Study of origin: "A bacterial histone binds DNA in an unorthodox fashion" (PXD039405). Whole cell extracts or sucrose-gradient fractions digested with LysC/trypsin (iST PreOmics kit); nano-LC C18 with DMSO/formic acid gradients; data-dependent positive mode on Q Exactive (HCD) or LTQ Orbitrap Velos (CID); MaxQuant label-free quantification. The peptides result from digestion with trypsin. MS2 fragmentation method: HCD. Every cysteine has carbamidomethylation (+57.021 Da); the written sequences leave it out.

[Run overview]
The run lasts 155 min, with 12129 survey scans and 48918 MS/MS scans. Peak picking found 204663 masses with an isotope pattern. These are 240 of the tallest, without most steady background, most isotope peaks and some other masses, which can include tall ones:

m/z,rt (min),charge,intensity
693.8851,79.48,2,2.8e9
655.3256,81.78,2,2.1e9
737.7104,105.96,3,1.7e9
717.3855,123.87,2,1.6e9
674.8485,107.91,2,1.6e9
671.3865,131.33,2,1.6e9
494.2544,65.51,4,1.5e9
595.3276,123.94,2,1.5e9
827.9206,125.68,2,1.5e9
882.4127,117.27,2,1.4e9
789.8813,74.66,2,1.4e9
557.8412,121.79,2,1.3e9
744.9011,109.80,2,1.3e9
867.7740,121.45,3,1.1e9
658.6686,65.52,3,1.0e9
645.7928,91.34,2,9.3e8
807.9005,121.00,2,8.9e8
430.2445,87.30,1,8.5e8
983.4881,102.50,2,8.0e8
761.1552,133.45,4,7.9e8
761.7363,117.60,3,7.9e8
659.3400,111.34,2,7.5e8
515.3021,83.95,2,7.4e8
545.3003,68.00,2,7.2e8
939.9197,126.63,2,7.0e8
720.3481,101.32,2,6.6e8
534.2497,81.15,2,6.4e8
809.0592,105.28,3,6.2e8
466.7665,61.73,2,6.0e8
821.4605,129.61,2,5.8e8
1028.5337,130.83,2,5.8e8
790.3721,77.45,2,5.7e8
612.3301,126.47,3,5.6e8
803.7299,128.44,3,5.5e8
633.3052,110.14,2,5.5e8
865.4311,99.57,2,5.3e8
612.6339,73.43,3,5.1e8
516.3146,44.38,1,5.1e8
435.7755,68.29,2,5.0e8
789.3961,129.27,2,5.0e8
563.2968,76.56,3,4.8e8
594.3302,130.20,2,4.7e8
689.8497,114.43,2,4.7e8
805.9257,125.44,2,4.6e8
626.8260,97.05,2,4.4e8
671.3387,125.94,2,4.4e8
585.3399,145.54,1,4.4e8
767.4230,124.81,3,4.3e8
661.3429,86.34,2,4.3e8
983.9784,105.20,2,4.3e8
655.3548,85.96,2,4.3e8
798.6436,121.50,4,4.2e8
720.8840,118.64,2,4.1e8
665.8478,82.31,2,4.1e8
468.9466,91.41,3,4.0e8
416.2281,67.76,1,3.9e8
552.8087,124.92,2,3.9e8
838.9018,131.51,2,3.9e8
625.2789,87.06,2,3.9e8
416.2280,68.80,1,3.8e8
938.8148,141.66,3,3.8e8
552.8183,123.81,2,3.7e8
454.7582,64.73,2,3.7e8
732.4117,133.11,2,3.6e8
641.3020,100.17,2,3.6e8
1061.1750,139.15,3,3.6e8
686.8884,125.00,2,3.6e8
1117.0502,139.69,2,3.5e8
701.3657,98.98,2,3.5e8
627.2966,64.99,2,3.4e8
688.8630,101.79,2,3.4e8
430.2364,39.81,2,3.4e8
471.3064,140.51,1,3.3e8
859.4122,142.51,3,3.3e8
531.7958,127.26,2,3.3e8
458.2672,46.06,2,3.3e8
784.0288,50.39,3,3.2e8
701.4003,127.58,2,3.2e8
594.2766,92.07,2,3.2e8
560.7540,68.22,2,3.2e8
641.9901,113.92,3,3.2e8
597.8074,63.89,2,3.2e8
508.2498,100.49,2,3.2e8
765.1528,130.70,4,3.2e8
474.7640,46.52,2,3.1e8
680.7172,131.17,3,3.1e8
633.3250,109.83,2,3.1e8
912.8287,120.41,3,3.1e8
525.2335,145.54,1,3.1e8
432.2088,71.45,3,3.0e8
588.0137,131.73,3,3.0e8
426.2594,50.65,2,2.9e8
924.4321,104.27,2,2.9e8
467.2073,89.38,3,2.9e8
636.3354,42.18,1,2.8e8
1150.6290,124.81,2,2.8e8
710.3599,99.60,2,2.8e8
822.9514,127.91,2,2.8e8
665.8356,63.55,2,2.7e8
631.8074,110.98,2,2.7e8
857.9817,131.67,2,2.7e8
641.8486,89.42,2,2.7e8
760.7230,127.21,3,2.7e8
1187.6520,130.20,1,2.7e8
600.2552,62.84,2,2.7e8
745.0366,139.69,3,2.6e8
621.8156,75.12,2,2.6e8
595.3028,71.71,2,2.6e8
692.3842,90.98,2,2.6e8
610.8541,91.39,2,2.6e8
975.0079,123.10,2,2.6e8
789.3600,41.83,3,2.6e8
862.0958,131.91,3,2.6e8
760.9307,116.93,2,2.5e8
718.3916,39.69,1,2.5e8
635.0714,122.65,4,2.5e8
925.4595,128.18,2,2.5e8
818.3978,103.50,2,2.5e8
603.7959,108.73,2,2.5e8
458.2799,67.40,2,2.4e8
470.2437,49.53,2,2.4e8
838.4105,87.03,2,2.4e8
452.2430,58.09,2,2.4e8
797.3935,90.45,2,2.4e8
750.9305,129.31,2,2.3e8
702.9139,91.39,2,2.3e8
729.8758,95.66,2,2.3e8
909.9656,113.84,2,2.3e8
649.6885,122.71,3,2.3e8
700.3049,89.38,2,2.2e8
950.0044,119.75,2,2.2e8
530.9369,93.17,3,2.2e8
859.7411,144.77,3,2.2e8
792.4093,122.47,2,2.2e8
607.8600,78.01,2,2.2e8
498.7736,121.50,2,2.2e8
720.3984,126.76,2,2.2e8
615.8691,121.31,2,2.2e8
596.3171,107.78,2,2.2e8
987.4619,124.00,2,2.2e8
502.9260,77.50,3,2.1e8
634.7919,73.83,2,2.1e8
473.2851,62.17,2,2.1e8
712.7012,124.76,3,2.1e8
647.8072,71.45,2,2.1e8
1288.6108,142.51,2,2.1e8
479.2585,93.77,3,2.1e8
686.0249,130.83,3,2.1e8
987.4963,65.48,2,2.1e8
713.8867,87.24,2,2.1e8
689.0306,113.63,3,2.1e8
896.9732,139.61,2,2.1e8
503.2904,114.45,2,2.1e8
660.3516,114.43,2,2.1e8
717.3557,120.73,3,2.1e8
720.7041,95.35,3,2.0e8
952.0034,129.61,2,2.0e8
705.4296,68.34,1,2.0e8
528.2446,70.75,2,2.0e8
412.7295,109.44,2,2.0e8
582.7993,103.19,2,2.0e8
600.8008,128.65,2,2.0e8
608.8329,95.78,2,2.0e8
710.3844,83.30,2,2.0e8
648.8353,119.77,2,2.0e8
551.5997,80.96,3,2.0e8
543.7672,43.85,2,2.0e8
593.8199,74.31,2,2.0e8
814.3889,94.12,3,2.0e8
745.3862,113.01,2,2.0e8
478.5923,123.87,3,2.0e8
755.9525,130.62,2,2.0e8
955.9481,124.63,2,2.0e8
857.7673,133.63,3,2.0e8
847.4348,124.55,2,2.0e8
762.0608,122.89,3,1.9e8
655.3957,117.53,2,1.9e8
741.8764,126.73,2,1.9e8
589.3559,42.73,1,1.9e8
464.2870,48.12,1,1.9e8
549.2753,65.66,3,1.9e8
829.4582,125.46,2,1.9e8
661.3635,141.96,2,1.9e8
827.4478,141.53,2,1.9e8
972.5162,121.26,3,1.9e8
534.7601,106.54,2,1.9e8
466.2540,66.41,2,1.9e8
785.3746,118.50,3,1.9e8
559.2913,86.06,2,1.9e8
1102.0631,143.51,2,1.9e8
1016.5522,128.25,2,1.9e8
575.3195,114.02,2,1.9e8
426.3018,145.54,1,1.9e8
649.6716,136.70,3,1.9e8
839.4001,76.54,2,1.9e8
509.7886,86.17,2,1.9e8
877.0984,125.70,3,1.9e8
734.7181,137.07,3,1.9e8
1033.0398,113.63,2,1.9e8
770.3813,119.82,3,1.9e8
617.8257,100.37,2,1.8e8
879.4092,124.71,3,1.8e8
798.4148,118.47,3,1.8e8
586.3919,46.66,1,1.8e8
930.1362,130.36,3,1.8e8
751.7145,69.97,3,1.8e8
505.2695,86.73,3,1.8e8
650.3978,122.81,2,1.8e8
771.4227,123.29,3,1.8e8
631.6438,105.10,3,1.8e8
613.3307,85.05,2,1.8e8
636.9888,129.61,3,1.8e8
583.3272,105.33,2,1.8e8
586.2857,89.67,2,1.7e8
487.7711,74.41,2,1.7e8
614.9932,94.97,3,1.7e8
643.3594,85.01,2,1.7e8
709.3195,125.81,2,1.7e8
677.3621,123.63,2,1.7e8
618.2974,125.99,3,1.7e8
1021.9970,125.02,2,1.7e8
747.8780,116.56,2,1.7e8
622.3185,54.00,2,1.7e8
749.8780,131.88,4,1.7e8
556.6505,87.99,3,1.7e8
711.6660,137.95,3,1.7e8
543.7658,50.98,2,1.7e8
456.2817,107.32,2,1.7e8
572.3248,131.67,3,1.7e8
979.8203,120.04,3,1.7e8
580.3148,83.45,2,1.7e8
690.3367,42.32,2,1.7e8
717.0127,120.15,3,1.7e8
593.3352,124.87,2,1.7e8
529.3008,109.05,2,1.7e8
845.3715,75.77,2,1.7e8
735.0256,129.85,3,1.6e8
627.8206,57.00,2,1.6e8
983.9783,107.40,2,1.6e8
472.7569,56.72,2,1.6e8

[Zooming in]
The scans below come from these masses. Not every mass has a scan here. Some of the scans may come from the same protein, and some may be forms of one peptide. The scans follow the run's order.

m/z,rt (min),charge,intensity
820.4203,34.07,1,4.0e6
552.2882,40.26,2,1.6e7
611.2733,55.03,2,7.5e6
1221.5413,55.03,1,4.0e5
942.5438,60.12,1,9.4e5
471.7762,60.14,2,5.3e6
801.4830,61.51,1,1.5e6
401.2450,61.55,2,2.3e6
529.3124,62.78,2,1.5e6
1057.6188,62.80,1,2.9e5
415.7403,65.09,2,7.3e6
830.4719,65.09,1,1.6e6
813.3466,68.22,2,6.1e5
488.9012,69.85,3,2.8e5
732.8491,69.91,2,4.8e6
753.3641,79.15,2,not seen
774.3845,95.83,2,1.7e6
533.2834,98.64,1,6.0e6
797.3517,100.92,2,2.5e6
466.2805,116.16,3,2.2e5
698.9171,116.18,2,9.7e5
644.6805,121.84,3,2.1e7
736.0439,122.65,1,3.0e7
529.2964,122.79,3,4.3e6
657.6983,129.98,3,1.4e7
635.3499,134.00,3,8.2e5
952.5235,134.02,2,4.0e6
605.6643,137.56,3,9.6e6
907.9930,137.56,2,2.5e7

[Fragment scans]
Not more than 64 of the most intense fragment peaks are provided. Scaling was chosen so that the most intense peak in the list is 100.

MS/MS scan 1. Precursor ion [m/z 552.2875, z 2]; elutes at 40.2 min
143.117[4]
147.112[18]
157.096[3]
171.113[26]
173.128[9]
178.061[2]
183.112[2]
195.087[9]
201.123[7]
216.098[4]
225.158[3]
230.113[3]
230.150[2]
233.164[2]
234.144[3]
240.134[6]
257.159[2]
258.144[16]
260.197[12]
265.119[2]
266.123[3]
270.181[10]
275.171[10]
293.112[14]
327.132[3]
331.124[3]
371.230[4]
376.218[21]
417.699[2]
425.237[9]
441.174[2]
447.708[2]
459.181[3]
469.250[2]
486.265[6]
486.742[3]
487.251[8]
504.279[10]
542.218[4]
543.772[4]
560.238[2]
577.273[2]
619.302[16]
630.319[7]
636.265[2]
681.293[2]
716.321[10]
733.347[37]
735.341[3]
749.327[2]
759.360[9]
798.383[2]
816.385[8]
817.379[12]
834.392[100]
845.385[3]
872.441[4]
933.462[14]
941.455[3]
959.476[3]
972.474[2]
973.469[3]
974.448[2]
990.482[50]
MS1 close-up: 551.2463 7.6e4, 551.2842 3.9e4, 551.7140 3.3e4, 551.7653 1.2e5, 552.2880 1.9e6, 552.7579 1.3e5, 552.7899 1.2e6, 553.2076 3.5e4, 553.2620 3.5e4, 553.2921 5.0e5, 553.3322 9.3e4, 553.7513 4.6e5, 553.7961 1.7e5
Possible peptides:
1. LGVTNDQTQK (99%)
From: Valine--tRNA ligase (valS, Q6MQK8)
Marked peaks: 147.112 -> y1; 275.171 -> y2; 376.218 -> y3; 504.279 -> y4; 619.302 -> y5; 733.347 -> y6; 834.392 -> y7; 417.699 -> y7++; 933.462 -> y8; 990.482 -> y9; 171.113 -> b2; 270.181 -> b3; 371.230 -> b4; 257.159 -> y2-H2O; 258.144 -> y2-NH3; 486.265 -> y4-H2O; 487.251 -> y4-NH3; 716.321 -> y6-NH3; 816.385 -> y7-H2O; 972.474 -> y9-H2O; 486.742 -> y9-H2O++; 143.117 -> a2; 543.772 -> parent-NH3++; 157.096 -> int(GV); 173.128 -> int(VT-CO); 183.112 -> int(VT-H2O); 201.123 -> int(VT); 216.098 -> int(TN); 230.113 -> int(QT); 331.124 -> int(TND); 459.181 -> int(TNDQ)

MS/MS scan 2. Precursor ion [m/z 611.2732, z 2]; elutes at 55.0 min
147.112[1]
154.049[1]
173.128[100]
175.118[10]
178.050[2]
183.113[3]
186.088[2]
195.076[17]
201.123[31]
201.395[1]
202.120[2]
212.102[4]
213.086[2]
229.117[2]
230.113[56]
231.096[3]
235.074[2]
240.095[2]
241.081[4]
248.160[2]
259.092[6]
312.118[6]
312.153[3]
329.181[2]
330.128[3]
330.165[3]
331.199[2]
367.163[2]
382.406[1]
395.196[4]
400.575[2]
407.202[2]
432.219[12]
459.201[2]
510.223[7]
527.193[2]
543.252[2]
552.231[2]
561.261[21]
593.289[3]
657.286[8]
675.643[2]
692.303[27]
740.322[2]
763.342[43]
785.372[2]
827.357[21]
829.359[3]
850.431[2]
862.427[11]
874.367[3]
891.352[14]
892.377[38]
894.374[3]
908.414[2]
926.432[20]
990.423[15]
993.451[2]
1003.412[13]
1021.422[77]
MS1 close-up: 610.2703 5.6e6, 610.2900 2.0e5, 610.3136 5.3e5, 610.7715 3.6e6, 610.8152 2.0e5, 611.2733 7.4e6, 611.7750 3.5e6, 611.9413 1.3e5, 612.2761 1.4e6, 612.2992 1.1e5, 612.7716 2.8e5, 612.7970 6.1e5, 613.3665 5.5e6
Possible peptides:
1. TVEEAMEQER (99%)
From: Valine--tRNA ligase (valS, Q6MQK8)
Marked peaks: 175.118 -> y1; 432.219 -> y3; 561.261 -> y4; 692.303 -> y5; 763.342 -> y6; 892.377 -> y7; 1021.422 -> y8; 201.123 -> b2; 330.165 -> b3; 543.252 -> y4-H2O; 874.367 -> y7-H2O; 1003.412 -> y8-H2O; 552.231 -> y9-NH3++; 183.113 -> b2-H2O; 312.153 -> b3-H2O; 173.128 -> a2; 229.117 -> int(VE); 231.096 -> int(EE-CO); 241.081 -> int(EE-H2O); 259.092 -> int(EE); 312.118 -> int(EEA-H2O); 330.128 -> int(EEA)

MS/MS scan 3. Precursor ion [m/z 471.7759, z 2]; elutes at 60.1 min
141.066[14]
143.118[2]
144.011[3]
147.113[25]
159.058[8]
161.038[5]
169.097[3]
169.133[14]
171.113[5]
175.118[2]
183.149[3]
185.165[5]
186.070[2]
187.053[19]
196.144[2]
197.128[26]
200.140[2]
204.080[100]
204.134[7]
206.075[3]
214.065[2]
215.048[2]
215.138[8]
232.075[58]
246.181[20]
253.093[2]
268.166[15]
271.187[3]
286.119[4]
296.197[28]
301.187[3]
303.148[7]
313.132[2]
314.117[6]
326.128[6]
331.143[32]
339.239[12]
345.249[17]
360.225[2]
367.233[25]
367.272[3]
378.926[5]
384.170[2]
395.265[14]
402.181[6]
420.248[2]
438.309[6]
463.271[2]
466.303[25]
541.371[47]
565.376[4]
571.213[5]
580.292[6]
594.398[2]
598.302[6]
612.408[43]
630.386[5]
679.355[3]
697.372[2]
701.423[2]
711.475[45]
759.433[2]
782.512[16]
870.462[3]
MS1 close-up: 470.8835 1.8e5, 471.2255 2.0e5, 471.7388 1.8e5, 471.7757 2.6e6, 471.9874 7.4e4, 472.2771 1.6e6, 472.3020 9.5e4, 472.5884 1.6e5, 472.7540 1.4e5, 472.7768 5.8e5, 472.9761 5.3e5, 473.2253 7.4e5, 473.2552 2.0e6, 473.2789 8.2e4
Possible peptides:
1. CAVAPVVVK (99%)
From: Valine--tRNA ligase (valS, Q6MQK8)
Marked peaks: 147.113 -> y1; 246.181 -> y2; 345.249 -> y3; 541.371 -> y5; 271.187 -> y5++; 612.408 -> y6; 711.475 -> y7; 782.512 -> y8; 232.075 -> b2; 331.143 -> b3; 402.181 -> b4; 598.302 -> b6; 697.372 -> b7; 214.065 -> b2-H2O; 313.132 -> b3-H2O; 384.170 -> b4-H2O; 580.292 -> b6-H2O; 679.355 -> b7-H2O; 204.080 -> a2; 303.148 -> a3; 143.118 -> int(AV-CO); 169.097 -> int(AP); 169.133 -> int(PV-CO); 171.113 -> int(AV); 197.128 -> int(PV); 268.166 -> int(VAP); 296.197 -> int(PVV); 367.233 -> int(VAPV); 395.265 -> int(PVVV)

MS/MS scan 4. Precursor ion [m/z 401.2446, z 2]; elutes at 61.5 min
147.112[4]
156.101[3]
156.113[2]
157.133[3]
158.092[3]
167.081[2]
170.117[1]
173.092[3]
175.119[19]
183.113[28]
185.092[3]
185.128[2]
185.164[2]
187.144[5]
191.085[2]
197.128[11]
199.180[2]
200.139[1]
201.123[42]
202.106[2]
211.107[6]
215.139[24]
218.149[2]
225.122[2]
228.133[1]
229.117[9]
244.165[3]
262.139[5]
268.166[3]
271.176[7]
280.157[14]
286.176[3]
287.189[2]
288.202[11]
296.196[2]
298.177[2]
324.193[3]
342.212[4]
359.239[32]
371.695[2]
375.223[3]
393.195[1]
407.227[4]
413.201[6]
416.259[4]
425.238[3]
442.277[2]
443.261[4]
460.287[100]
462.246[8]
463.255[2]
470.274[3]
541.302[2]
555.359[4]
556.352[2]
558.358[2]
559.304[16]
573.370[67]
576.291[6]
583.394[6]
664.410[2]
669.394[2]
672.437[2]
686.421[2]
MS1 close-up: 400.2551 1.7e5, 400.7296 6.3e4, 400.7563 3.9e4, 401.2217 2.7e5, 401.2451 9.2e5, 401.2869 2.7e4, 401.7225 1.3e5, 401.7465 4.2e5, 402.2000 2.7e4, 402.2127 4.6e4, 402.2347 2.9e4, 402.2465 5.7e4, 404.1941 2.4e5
Possible peptides:
1. EVITAIR (99%)
From: Valine--tRNA ligase (valS, Q6MQK8)
Marked peaks: 175.119 -> y1; 288.202 -> y2; 359.239 -> y3; 460.287 -> y4; 573.370 -> y5; 287.189 -> y5++; 672.437 -> y6; 229.117 -> b2; 158.092 -> y1-NH3; 271.176 -> y2-NH3; 342.212 -> y3-NH3; 442.277 -> y4-H2O; 443.261 -> y4-NH3; 555.359 -> y5-H2O; 211.107 -> b2-H2O; 324.193 -> b3-H2O; 425.238 -> b4-H2O; 201.123 -> a2; 157.133 -> int(AI-CO); 173.092 -> int(TA); 185.128 -> int(AI); 187.144 -> int(IT-CO); 197.128 -> int(IT-H2O); 215.139 -> int(IT); 268.166 -> int(ITA-H2O); 286.176 -> int(ITA)

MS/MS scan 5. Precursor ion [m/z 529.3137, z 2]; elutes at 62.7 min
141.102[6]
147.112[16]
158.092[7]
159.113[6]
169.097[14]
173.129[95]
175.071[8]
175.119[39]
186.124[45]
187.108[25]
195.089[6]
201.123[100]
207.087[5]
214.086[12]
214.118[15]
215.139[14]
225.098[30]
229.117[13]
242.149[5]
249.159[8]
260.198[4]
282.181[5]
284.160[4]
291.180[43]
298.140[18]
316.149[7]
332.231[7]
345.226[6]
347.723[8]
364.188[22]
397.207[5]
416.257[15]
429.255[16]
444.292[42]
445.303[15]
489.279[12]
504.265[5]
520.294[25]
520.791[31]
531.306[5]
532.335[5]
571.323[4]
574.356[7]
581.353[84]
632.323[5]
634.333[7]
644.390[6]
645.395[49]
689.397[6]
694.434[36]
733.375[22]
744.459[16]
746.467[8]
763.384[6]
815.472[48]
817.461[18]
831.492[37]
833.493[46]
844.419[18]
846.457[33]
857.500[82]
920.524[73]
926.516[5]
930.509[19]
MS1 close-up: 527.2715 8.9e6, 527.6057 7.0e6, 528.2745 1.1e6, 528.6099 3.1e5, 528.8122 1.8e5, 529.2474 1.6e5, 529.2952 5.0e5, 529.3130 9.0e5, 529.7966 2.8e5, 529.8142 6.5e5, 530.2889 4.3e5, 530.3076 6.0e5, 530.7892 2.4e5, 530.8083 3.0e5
Possible peptides:
1. TVYIHGLVR (95%)
From: Valine--tRNA ligase (valS, Q6MQK8)
Marked peaks: 175.119 -> y1; 444.292 -> y4; 581.353 -> y5; 291.180 -> y5++; 694.434 -> y6; 347.723 -> y6++; 857.500 -> y7; 429.255 -> y7++; 201.123 -> b2; 364.188 -> b3; 158.092 -> y1-NH3; 173.129 -> a2; 195.089 -> int(HG)

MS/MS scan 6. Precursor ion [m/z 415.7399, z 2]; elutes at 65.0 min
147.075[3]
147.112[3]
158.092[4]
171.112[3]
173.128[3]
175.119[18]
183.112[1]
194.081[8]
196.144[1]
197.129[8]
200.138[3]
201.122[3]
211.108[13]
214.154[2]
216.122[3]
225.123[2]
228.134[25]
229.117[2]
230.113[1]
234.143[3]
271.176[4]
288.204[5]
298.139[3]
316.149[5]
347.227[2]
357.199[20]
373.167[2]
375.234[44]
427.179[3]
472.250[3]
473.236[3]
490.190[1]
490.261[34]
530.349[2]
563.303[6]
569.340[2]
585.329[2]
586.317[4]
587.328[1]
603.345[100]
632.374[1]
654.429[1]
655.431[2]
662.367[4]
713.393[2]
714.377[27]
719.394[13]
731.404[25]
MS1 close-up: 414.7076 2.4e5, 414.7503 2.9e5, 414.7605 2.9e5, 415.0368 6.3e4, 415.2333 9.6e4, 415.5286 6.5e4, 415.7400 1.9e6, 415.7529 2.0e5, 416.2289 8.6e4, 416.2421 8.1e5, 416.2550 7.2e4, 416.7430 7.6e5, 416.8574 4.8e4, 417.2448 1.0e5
Possible peptides:
1. VQLDSLR (99%)
From: Valine--tRNA ligase (valS, Q6MQK8)
Marked peaks: 175.119 -> y1; 288.204 -> y2; 375.234 -> y3; 490.261 -> y4; 603.345 -> y5; 731.404 -> y6; 228.134 -> b2; 158.092 -> y1-NH3; 271.176 -> y2-NH3; 472.250 -> y4-H2O; 473.236 -> y4-NH3; 585.329 -> y5-H2O; 586.317 -> y5-NH3; 713.393 -> y6-H2O; 714.377 -> y6-NH3; 357.199 -> y6-H2O++; 211.108 -> b2-NH3; 200.138 -> a2; 173.128 -> int(SL-CO); 183.112 -> int(SL-H2O); 201.122 -> int(SL); 229.117 -> int(LD); 298.139 -> int(LDS-H2O); 316.149 -> int(LDS)

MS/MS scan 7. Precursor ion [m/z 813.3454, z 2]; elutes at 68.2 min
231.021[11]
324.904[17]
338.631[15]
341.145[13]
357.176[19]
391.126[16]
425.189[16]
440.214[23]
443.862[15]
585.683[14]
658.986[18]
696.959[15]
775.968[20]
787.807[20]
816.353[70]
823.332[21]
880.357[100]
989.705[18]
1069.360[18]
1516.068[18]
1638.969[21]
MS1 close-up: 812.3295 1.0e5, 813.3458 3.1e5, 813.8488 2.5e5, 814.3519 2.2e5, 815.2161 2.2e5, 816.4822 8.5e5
Possible peptides:
1. LENM[Oxidation]EIGPEGDMM[Oxidation]K (50%)
2. LENM[Oxidation]EIGPEGDM[Oxidation]MK (40%)
The fragments leave the site open.
From: Valine--tRNA ligase (valS, Q6MQK8)
Marked peaks, assuming the first: 425.189 -> y3; 823.332 -> y7; 880.357 -> y8; 357.176 -> b3; 816.353 -> y8-CH4SO; 440.214 -> b4-CH4SO; 341.145 -> int(GPEG); 391.126 -> int(ENM[Oxidation])

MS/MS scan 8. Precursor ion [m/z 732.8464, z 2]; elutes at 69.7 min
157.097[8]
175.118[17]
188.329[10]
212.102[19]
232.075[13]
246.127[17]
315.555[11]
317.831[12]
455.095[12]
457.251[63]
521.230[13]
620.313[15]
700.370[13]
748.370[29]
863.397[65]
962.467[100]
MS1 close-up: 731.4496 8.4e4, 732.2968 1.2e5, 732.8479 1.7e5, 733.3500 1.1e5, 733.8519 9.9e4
Possible peptides:
1. GTACIVDQYPNAR (99%)
From: Valine--tRNA ligase (valS, Q6MQK8)
Marked peaks: 175.118 -> y1; 457.251 -> y4; 620.313 -> y5; 748.370 -> y6; 863.397 -> y7; 962.467 -> y8; 212.102 -> b3-H2O; 232.075 -> int(AC)

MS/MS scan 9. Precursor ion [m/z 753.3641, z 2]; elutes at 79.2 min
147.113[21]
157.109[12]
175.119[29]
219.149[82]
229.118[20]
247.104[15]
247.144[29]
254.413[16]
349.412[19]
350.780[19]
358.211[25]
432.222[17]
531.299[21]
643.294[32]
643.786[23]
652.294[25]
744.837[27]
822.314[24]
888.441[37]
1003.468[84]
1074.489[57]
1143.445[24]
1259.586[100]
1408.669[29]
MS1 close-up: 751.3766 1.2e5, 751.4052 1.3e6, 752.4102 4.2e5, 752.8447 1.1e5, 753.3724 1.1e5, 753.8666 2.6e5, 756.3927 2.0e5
Possible peptides:
1. FVANADEEVVAADR (90%)
From: Valine--tRNA ligase (valS, Q6MQK8)
Marked peaks: 175.119 -> y1; 888.441 -> y8; 1003.468 -> y9; 1259.586 -> y12; 247.144 -> b2; 432.222 -> b4; 157.109 -> y1-H2O; 219.149 -> a2; 229.118 -> int(EV)

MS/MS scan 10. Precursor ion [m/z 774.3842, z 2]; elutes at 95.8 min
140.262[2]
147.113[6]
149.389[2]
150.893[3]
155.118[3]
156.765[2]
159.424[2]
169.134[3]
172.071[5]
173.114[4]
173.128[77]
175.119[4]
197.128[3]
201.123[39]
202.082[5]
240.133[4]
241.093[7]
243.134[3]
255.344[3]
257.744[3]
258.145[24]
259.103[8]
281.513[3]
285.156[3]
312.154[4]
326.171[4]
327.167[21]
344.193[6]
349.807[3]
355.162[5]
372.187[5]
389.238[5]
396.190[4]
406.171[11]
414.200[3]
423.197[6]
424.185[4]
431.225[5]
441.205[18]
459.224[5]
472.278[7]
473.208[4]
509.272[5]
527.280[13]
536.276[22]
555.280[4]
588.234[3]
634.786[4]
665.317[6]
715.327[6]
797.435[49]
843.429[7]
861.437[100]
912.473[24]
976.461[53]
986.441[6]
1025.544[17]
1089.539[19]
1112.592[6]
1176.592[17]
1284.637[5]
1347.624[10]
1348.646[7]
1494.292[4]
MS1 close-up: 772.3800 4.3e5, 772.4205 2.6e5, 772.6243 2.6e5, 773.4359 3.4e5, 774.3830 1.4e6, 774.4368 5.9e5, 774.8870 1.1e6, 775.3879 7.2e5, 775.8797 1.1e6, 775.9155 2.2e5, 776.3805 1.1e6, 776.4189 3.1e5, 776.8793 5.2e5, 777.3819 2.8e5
Possible peptides:
1. SLGNSIDPVEM[Oxidation]IEK (99%)
From: Valine--tRNA ligase (valS, Q6MQK8)
Marked peaks: 147.113 -> y1; 389.238 -> y3; 536.276 -> y4; 665.317 -> y5; 861.437 -> y7; 431.225 -> y7++; 976.461 -> y8; 1089.539 -> y9; 1176.592 -> y10; 1347.624 -> y12; 201.123 -> b2; 258.145 -> b3; 372.187 -> b4; 459.224 -> b5; 472.278 -> y4-CH4SO; 797.435 -> y7-CH4SO; 843.429 -> y7-H2O; 1025.544 -> y9-CH4SO; 240.133 -> b3-H2O; 355.162 -> b4-NH3; 441.205 -> b5-H2O; 555.280 -> b6-NH3; 173.128 -> a2; 344.193 -> a4; 169.134 -> int(PV-CO); 172.071 -> int(GN); 197.128 -> int(PV); 202.082 -> int(NS); 241.093 -> int(GNS-H2O); 243.134 -> int(IE); 259.103 -> int(GNS); 285.156 -> int(LGN); 312.154 -> int(DPV); 326.171 -> int(IDP); 473.208 -> int(PVEM[Oxidation]); 715.327 -> int(PVEM[Oxidation]IE)

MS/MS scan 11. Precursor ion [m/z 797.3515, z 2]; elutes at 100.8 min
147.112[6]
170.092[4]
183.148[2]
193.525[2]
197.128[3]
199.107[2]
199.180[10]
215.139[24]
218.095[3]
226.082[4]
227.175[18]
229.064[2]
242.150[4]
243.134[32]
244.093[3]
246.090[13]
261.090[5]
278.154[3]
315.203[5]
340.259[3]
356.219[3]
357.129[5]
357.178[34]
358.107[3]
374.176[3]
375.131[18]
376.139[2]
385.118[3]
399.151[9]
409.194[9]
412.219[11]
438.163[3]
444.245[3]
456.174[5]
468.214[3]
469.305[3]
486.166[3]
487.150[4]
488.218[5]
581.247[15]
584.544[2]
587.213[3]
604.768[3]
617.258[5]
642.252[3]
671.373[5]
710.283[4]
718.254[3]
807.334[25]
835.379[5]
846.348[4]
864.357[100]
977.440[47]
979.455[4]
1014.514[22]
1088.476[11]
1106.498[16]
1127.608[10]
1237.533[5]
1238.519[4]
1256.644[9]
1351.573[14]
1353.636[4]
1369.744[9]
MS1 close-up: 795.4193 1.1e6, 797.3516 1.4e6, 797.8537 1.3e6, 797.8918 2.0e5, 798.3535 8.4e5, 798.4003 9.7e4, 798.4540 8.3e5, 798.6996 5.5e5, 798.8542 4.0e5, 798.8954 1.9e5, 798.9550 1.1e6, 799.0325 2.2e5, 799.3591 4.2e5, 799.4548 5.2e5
Possible peptides:
1. LENMEIGPEGDMMK (99%)
From: Valine--tRNA ligase (valS, Q6MQK8)
Marked peaks: 147.112 -> y1; 278.154 -> y2; 409.194 -> y3; 581.247 -> y5; 710.283 -> y6; 807.334 -> y7; 864.357 -> y8; 977.440 -> y9; 1106.498 -> y10; 1237.533 -> y11; 1351.573 -> y12; 243.134 -> b2; 357.178 -> b3; 488.218 -> b4; 617.258 -> b5; 846.348 -> y8-H2O; 1088.476 -> y10-H2O; 215.139 -> a2; 218.095 -> int(NM-CO); 226.082 -> int(EN-H2O); 244.093 -> int(EN); 246.090 -> int(NM); 261.090 -> int(ME); 374.176 -> int(MEI); 375.131 -> int(ENM); 399.151 -> int(PEGD)

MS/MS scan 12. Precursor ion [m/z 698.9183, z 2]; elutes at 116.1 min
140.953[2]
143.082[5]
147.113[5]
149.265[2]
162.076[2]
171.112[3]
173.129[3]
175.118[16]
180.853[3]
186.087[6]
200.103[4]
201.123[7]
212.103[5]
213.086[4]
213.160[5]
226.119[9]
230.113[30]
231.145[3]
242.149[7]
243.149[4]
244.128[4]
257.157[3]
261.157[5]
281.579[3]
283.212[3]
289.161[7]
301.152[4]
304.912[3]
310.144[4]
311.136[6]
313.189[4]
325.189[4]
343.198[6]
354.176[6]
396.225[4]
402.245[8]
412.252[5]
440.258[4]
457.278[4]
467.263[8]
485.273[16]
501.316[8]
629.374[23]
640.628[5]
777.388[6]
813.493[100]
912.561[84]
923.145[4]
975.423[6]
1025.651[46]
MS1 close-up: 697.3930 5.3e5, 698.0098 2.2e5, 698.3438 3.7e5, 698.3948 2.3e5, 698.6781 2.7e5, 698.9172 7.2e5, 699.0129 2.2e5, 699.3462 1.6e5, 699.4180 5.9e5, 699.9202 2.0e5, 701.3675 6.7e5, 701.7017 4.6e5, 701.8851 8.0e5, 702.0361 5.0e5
Possible peptides:
1. AATQLVIAQVLNR (99%)
From: Valine--tRNA ligase (valS, Q6MQK8)
Marked peaks: 175.118 -> y1; 289.161 -> y2; 402.245 -> y3; 501.316 -> y4; 629.374 -> y5; 813.493 -> y7; 912.561 -> y8; 1025.651 -> y9; 143.082 -> b2; 244.128 -> b3; 485.273 -> b5; 226.119 -> b3-H2O; 354.176 -> b4-H2O; 467.263 -> b5-H2O; 457.278 -> a5; 200.103 -> int(AQ); 212.103 -> int(TQ-H2O); 213.160 -> int(LV); 230.113 -> int(TQ); 242.149 -> int(QL); 301.152 -> int(ATQ); 313.189 -> int(IAQ); 325.189 -> int(TQL-H2O); 343.198 -> int(TQL); 412.252 -> int(VIAQ)

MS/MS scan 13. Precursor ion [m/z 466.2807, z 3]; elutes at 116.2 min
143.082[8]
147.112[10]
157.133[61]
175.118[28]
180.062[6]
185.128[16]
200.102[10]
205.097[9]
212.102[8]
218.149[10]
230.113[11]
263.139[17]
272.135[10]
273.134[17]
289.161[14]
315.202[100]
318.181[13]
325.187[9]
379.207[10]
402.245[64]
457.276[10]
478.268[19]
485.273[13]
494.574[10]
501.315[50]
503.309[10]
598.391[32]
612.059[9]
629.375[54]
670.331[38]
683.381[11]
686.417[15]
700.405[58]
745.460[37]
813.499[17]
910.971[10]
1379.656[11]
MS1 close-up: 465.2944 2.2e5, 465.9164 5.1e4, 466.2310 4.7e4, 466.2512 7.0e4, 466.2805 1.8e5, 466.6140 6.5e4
The same neutral mass as scan 12, at another charge and at about the same time. Recurring here: that scan's b2, b5, y1, y2, y3, y4, y5 and y7.
Possible peptides:
1. AATQLVIAQVLNR (99%)
From: Valine--tRNA ligase (valS, Q6MQK8)
Marked peaks: 175.118 -> y1; 289.161 -> y2; 402.245 -> y3; 501.315 -> y4; 629.375 -> y5; 700.405 -> y6; 813.499 -> y7; 143.082 -> b2; 485.273 -> b5; 272.135 -> y2-NH3; 683.381 -> y6-NH3; 457.276 -> a5

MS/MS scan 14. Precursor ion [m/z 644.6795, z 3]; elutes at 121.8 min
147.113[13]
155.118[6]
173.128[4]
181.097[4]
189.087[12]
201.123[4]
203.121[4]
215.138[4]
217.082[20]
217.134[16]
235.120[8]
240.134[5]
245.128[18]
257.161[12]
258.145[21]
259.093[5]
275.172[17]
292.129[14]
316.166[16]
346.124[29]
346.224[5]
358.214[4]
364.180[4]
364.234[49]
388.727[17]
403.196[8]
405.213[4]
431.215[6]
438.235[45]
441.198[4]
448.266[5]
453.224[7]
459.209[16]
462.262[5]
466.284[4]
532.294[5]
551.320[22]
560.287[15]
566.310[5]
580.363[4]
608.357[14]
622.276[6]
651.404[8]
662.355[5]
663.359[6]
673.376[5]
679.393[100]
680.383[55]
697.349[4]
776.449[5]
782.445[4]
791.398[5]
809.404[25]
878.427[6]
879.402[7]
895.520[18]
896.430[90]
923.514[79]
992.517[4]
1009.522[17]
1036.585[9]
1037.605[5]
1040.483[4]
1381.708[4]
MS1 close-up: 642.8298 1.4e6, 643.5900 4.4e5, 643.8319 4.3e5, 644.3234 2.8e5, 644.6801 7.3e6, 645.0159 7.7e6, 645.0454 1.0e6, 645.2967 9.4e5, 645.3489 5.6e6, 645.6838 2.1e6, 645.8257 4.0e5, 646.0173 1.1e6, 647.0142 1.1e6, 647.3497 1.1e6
Possible peptides:
1. LLHPFAPFISEEIYQK (99%)
From: Valine--tRNA ligase (valS, Q6MQK8)
Marked peaks: 147.113 -> y1; 275.172 -> y2; 438.235 -> y3; 551.320 -> y4; 809.404 -> y6; 896.430 -> y7; 1009.522 -> y8; 364.234 -> b3; 608.357 -> b5; 679.393 -> b6; 776.449 -> b7; 388.727 -> b7++; 923.514 -> b8; 462.262 -> b8++; 1381.708 -> b12; 257.161 -> y2-H2O; 258.145 -> y2-NH3; 662.355 -> y5-H2O; 791.398 -> y6-H2O; 878.427 -> y7-H2O; 879.402 -> y7-NH3; 346.224 -> b3-H2O; 580.363 -> a5; 895.520 -> a8; 173.128 -> int(IS-CO); 189.087 -> int(SE-CO); 201.123 -> int(IS); 217.082 -> int(SE); 217.134 -> int(PF-CO); 235.120 -> int(HP); 245.128 -> int(PF); 259.093 -> int(EE); 292.129 -> int(YQ); 316.166 -> int(PFA); 346.124 -> int(SEE); 358.214 -> int(PFI); 405.213 -> int(IYQ); 453.224 -> int(HPFA); 459.209 -> int(ISEE); 560.287 -> int(PFAPF); 673.376 -> int(PFAPFI)

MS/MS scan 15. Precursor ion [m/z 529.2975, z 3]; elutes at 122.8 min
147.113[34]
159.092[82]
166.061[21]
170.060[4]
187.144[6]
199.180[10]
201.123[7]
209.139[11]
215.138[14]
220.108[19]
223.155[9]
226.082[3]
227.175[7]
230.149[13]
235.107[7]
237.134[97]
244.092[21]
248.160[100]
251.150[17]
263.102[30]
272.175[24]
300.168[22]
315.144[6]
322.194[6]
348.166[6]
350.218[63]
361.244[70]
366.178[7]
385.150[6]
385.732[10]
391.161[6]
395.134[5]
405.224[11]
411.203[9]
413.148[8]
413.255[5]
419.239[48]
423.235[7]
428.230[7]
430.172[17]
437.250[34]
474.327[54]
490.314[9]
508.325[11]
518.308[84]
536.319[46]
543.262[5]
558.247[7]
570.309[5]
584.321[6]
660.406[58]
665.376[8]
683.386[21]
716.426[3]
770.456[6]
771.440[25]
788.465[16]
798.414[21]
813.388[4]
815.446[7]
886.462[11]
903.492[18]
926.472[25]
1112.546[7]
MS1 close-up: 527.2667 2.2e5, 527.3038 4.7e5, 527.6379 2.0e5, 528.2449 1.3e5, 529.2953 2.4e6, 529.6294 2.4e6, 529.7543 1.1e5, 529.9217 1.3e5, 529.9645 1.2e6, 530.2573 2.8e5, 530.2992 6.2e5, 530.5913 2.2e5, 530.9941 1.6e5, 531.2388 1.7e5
Possible peptides:
1. VHISVFDQWIITK (99%)
From: Valine--tRNA ligase (valS, Q6MQK8)
Marked peaks: 147.113 -> y1; 248.160 -> y2; 361.244 -> y3; 474.327 -> y4; 660.406 -> y5; 788.465 -> y6; 903.492 -> y7; 237.134 -> b2; 350.218 -> b3; 437.250 -> b4; 536.319 -> b5; 683.386 -> b6; 798.414 -> b7; 926.472 -> b8; 1112.546 -> b9; 230.149 -> y2-H2O; 322.194 -> y5-NH3++; 770.456 -> y6-H2O; 771.440 -> y6-NH3; 385.732 -> y6-H2O++; 886.462 -> y7-NH3; 419.239 -> b4-H2O; 518.308 -> b5-H2O; 665.376 -> b6-H2O; 209.139 -> a2; 508.325 -> a5; 187.144 -> int(IT-CO); 199.180 -> int(II-CO); 201.123 -> int(IS); 215.138 -> int(IT); 223.155 -> int(HI-CO); 227.175 -> int(II); 235.107 -> int(FD-CO); 244.092 -> int(DQ); 251.150 -> int(HI); 263.102 -> int(FD); 272.175 -> int(WI-CO); 300.168 -> int(WI); 315.144 -> int(QW); 391.161 -> int(FDQ); 413.255 -> int(WII); 428.230 -> int(QWI); 430.172 -> int(DQW); 159.092 -> immonium W

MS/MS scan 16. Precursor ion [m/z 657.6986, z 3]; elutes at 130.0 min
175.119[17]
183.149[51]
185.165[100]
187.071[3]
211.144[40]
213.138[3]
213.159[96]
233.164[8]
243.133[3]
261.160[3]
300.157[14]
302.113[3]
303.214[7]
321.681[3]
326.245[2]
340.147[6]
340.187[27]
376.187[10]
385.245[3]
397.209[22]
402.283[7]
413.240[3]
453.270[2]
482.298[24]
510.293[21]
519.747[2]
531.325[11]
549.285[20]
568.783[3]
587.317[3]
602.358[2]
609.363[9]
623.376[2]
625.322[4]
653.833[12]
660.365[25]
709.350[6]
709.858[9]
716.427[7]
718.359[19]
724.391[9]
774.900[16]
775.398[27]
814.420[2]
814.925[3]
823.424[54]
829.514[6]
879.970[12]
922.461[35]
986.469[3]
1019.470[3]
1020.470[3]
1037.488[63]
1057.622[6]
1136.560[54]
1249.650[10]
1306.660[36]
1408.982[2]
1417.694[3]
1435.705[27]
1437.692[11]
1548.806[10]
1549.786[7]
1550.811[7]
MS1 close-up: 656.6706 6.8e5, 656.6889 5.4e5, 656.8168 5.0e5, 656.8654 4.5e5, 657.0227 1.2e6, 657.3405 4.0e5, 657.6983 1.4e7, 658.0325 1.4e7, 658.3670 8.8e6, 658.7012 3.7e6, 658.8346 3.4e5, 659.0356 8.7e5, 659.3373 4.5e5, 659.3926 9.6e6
Possible peptides:
1. VIIPLEGLVDFDEEVKR (99%)
From: Valine--tRNA ligase (valS, Q6MQK8)
Marked peaks: 175.119 -> y1; 303.214 -> y2; 402.283 -> y3; 531.325 -> y4; 660.365 -> y5; 775.398 -> y6; 922.461 -> y7; 1037.488 -> y8; 1136.560 -> y9; 568.783 -> y9++; 1249.650 -> y10; 625.322 -> y10++; 1306.660 -> y11; 653.833 -> y11++; 1435.705 -> y12; 718.359 -> y12++; 1548.806 -> y13; 774.900 -> y13++; 823.424 -> y14++; 549.285 -> y14+++; 879.970 -> y15++; 213.159 -> b2; 326.245 -> b3; 321.681 -> y5-H2O++; 1019.470 -> y8-H2O; 1020.470 -> y8-NH3; 1417.694 -> y12-H2O; 709.350 -> y12-H2O++; 814.420 -> y14-H2O++; 185.165 -> a2; 183.149 -> int(IP-CO); 187.071 -> int(EG); 211.144 -> int(IP); 243.133 -> int(LE); 300.157 -> int(LEG); 340.187 -> int(PLE); 397.209 -> int(PLEG); 413.240 -> int(LEGL); 453.270 -> int(IPLE); 510.293 -> int(PLEGL); 609.363 -> int(PLEGLV); 814.925 -> y14-H2O++ M+1

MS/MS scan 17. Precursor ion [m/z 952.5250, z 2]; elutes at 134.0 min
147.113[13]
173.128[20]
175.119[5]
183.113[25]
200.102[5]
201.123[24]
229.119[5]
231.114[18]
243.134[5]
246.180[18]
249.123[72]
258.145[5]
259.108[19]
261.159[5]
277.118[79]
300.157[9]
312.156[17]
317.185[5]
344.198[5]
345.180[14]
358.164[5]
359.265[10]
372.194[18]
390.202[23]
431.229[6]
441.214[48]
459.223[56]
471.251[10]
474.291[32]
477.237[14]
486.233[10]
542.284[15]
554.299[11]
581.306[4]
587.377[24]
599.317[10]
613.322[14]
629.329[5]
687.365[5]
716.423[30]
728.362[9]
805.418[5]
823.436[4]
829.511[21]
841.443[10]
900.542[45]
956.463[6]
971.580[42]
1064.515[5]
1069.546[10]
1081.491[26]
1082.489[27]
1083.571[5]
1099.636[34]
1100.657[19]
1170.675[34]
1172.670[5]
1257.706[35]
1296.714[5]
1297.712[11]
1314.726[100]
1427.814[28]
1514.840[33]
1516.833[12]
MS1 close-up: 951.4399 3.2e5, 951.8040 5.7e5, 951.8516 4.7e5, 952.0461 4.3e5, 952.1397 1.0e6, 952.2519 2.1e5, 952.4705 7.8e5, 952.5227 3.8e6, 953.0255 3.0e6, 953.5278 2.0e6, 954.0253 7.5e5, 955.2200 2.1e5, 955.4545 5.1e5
Possible peptides:
1. EFLSLGSAQAALEIDIVK (99%)
From: Valine--tRNA ligase (valS, Q6MQK8)
Marked peaks: 147.113 -> y1; 246.180 -> y2; 359.265 -> y3; 474.291 -> y4; 587.377 -> y5; 716.423 -> y6; 829.511 -> y7; 900.542 -> y8; 971.580 -> y9; 1099.636 -> y10; 1170.675 -> y11; 1257.706 -> y12; 1314.726 -> y13; 1427.814 -> y14; 1514.840 -> y15; 277.118 -> b2; 390.202 -> b3; 477.237 -> b4; 805.418 -> b8; 1296.714 -> y13-H2O; 1297.712 -> y13-NH3; 259.108 -> b2-H2O; 372.194 -> b3-H2O; 459.223 -> b4-H2O; 629.329 -> b6-H2O; 249.123 -> a2; 173.128 -> int(LS-CO); 183.113 -> int(LS-H2O); 200.102 -> int(AQ); 201.123 -> int(LS); 229.119 -> int(ID); 243.134 -> int(LE); 258.145 -> int(SLG); 261.159 -> int(FL); 345.180 -> int(SLGS); 358.164 -> int(EID)

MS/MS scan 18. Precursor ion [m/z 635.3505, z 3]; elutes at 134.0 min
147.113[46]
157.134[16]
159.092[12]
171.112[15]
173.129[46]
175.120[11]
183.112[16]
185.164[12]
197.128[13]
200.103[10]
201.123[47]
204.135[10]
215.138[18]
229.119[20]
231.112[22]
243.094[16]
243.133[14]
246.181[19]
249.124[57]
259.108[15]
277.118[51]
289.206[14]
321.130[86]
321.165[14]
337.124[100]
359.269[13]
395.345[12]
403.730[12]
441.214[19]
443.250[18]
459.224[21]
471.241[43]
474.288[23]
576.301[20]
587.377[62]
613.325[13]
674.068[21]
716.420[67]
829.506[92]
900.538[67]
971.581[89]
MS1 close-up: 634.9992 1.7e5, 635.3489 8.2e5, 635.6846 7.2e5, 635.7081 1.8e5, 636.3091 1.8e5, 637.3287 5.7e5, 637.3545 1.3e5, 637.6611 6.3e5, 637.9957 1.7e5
The same neutral mass as scan 17, at another charge and at about the same time. Shared peaks include scan 17's y2, y3, y4, y5, y6, y7, y8 and y9.
Possible peptides:
1. EFLSLGSAQAALEIDIVK (99%)
From: Valine--tRNA ligase (valS, Q6MQK8)
Marked peaks: 147.113 -> y1; 246.181 -> y2; 359.269 -> y3; 474.288 -> y4; 587.377 -> y5; 716.420 -> y6; 829.506 -> y7; 900.538 -> y8; 971.581 -> y9; 277.118 -> b2; 259.108 -> b2-H2O; 459.224 -> b4-H2O; 249.124 -> a2; 171.112 -> int(LG); 173.129 -> int(LS-CO); 183.112 -> int(LS-H2O); 200.103 -> int(AQ); 201.123 -> int(LS); 215.138 -> int(LE-CO); 229.119 -> int(ID); 243.133 -> int(LE)

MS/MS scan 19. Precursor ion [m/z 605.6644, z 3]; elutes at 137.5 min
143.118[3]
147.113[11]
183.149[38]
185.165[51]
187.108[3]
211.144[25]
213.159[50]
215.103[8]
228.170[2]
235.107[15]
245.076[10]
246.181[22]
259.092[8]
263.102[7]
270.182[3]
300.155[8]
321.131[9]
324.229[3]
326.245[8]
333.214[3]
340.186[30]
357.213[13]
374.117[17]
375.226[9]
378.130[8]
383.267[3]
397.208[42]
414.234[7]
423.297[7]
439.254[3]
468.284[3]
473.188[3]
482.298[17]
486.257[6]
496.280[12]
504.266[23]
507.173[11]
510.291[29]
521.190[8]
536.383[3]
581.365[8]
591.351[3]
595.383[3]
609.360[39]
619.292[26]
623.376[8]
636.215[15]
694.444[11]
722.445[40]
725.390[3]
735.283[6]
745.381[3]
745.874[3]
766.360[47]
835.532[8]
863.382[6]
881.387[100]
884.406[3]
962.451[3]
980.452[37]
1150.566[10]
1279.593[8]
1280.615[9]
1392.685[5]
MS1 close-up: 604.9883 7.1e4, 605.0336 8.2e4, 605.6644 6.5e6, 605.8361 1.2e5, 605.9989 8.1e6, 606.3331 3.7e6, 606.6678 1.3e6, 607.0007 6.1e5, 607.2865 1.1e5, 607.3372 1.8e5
Compared with scan 16, the neutral mass is about 156.10 Da lighter. Recurring here: that scan's b2 and b3. Moved by the same mass: that scan's y2 to 147.113 (y1 here), y3 to 246.181 (y2 here), y4 to 375.226 (y3 here), y5 to 504.266 (y4 here), y6 to 619.292 (y5 here).
Possible peptides:
1. VIIPLEGLVDFDEEVK (99%)
From: Valine--tRNA ligase (valS, Q6MQK8)
Marked peaks: 147.113 -> y1; 246.181 -> y2; 375.226 -> y3; 504.266 -> y4; 619.292 -> y5; 766.360 -> y6; 881.387 -> y7; 980.452 -> y8; 1150.566 -> y10; 1279.593 -> y11; 1392.685 -> y12; 745.381 -> y13++; 213.159 -> b2; 326.245 -> b3; 423.297 -> b4; 536.383 -> b5; 722.445 -> b7; 835.532 -> b8; 228.170 -> y2-H2O; 357.213 -> y3-H2O; 486.257 -> y4-H2O; 863.382 -> y7-H2O; 962.451 -> y8-H2O; 185.165 -> a2; 183.149 -> int(IP-CO); 187.108 -> int(VD-CO); 211.144 -> int(IP); 215.103 -> int(VD); 235.107 -> int(DF-CO); 245.076 -> int(DE); 259.092 -> int(EE); 263.102 -> int(DF); 270.182 -> int(GLV); 300.155 -> int(LEG); 324.229 -> int(IIP); 340.186 -> int(PLE); 374.117 -> int(DEE); 378.130 -> int(DFD); 397.208 -> int(PLEG); 473.188 -> int(DEEV); 507.173 -> int(DFDE); 510.291 -> int(PLEGL); 521.190 -> int(FDEE); 609.360 -> int(PLEGLV)

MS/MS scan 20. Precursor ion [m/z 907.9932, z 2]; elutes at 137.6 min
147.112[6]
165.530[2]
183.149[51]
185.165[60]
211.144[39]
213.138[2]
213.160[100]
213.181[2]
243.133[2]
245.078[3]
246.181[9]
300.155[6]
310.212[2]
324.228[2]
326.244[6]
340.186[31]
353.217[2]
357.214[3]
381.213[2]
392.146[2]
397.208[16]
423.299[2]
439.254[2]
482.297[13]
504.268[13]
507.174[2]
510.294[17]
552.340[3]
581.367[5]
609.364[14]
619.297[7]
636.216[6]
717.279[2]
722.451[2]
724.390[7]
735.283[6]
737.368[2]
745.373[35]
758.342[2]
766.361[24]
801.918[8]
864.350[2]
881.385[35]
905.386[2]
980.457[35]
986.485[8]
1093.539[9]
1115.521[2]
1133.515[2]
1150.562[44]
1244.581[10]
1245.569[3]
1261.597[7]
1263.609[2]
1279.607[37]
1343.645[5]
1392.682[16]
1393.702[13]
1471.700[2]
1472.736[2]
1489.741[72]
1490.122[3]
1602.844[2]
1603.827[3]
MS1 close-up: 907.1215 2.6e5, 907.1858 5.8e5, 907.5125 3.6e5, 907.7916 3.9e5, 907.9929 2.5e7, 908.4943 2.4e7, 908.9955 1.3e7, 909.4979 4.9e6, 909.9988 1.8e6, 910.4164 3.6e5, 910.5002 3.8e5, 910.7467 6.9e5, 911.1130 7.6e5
The same neutral mass as scan 19, in a different charge state and at about the same time. Shared peaks include that scan's y5, y6, y7, y8, y10, y11, y12 and y13++.
Possible peptides:
1. VIIPLEGLVDFDEEVK (99%)
From: Valine--tRNA ligase (valS, Q6MQK8)
Marked peaks: 147.112 -> y1; 246.181 -> y2; 504.268 -> y4; 619.297 -> y5; 766.361 -> y6; 881.385 -> y7; 980.457 -> y8; 1093.539 -> y9; 1150.562 -> y10; 1279.607 -> y11; 1392.682 -> y12; 1489.741 -> y13; 745.373 -> y13++; 1602.844 -> y14; 801.918 -> y14++; 213.160 -> b2; 326.244 -> b3; 423.299 -> b4; 722.451 -> b7; 357.214 -> y3-H2O; 864.350 -> y7-NH3; 1261.597 -> y11-H2O; 185.165 -> a2; 183.149 -> int(IP-CO); 211.144 -> int(IP); 243.133 -> int(LE); 245.078 -> int(DE); 300.155 -> int(LEG); 324.228 -> int(IIP); 340.186 -> int(PLE); 392.146 -> int(FDE); 397.208 -> int(PLEG); 507.174 -> int(DFDE); 510.294 -> int(PLEGL); 609.364 -> int(PLEGLV)

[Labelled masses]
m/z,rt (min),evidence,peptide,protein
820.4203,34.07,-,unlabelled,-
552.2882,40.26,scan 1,LGVTNDQTQK,valS
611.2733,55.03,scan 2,TVEEAMEQER,valS
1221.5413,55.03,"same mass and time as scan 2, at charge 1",TVEEAMEQER,valS
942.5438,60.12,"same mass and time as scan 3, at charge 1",CAVAPVVVK,valS
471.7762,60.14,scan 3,CAVAPVVVK,valS
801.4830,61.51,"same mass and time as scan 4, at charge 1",EVITAIR,valS
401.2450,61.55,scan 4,EVITAIR,valS
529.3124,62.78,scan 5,TVYIHGLVR,valS
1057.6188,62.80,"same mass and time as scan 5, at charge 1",TVYIHGLVR,valS
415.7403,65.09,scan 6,VQLDSLR,valS
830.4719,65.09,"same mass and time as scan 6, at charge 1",VQLDSLR,valS
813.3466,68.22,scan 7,LENM[Oxidation]EIGPEGDMM[Oxidation]K (site uncertain),valS
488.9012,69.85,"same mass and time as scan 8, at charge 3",GTACIVDQYPNAR,valS
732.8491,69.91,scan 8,GTACIVDQYPNAR,valS
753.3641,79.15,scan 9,FVANADEEVVAADR,valS
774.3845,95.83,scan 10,SLGNSIDPVEM[Oxidation]IEK,valS
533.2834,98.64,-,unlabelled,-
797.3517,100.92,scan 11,LENMEIGPEGDMMK,valS
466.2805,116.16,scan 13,AATQLVIAQVLNR,valS
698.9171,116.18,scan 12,AATQLVIAQVLNR,valS
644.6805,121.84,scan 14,LLHPFAPFISEEIYQK,valS
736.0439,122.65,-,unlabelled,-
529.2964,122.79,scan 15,VHISVFDQWIITK,valS
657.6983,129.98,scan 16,VIIPLEGLVDFDEEVKR,valS
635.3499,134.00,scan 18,EFLSLGSAQAALEIDIVK,valS
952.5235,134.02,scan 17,EFLSLGSAQAALEIDIVK,valS
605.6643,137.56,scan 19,VIIPLEGLVDFDEEVK,valS
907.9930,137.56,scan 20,VIIPLEGLVDFDEEVK,valS

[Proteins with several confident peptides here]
- Scans 1, 2, 3, 4, 5, 6, 7, 8, 9, 10, 11, 12, 13, 14, 15, 16, 17, 18, 19 and 20: 16 peptides of Valine--tRNA ligase (valS, Q6MQK8). These scans cover residues 513-521, 531-544, 609-621, 628-637, 674-686, 690-705, 710-722, 726-750, 768-777, 792-814, 820-836, 860-873 and 881-887 of its 894 residues.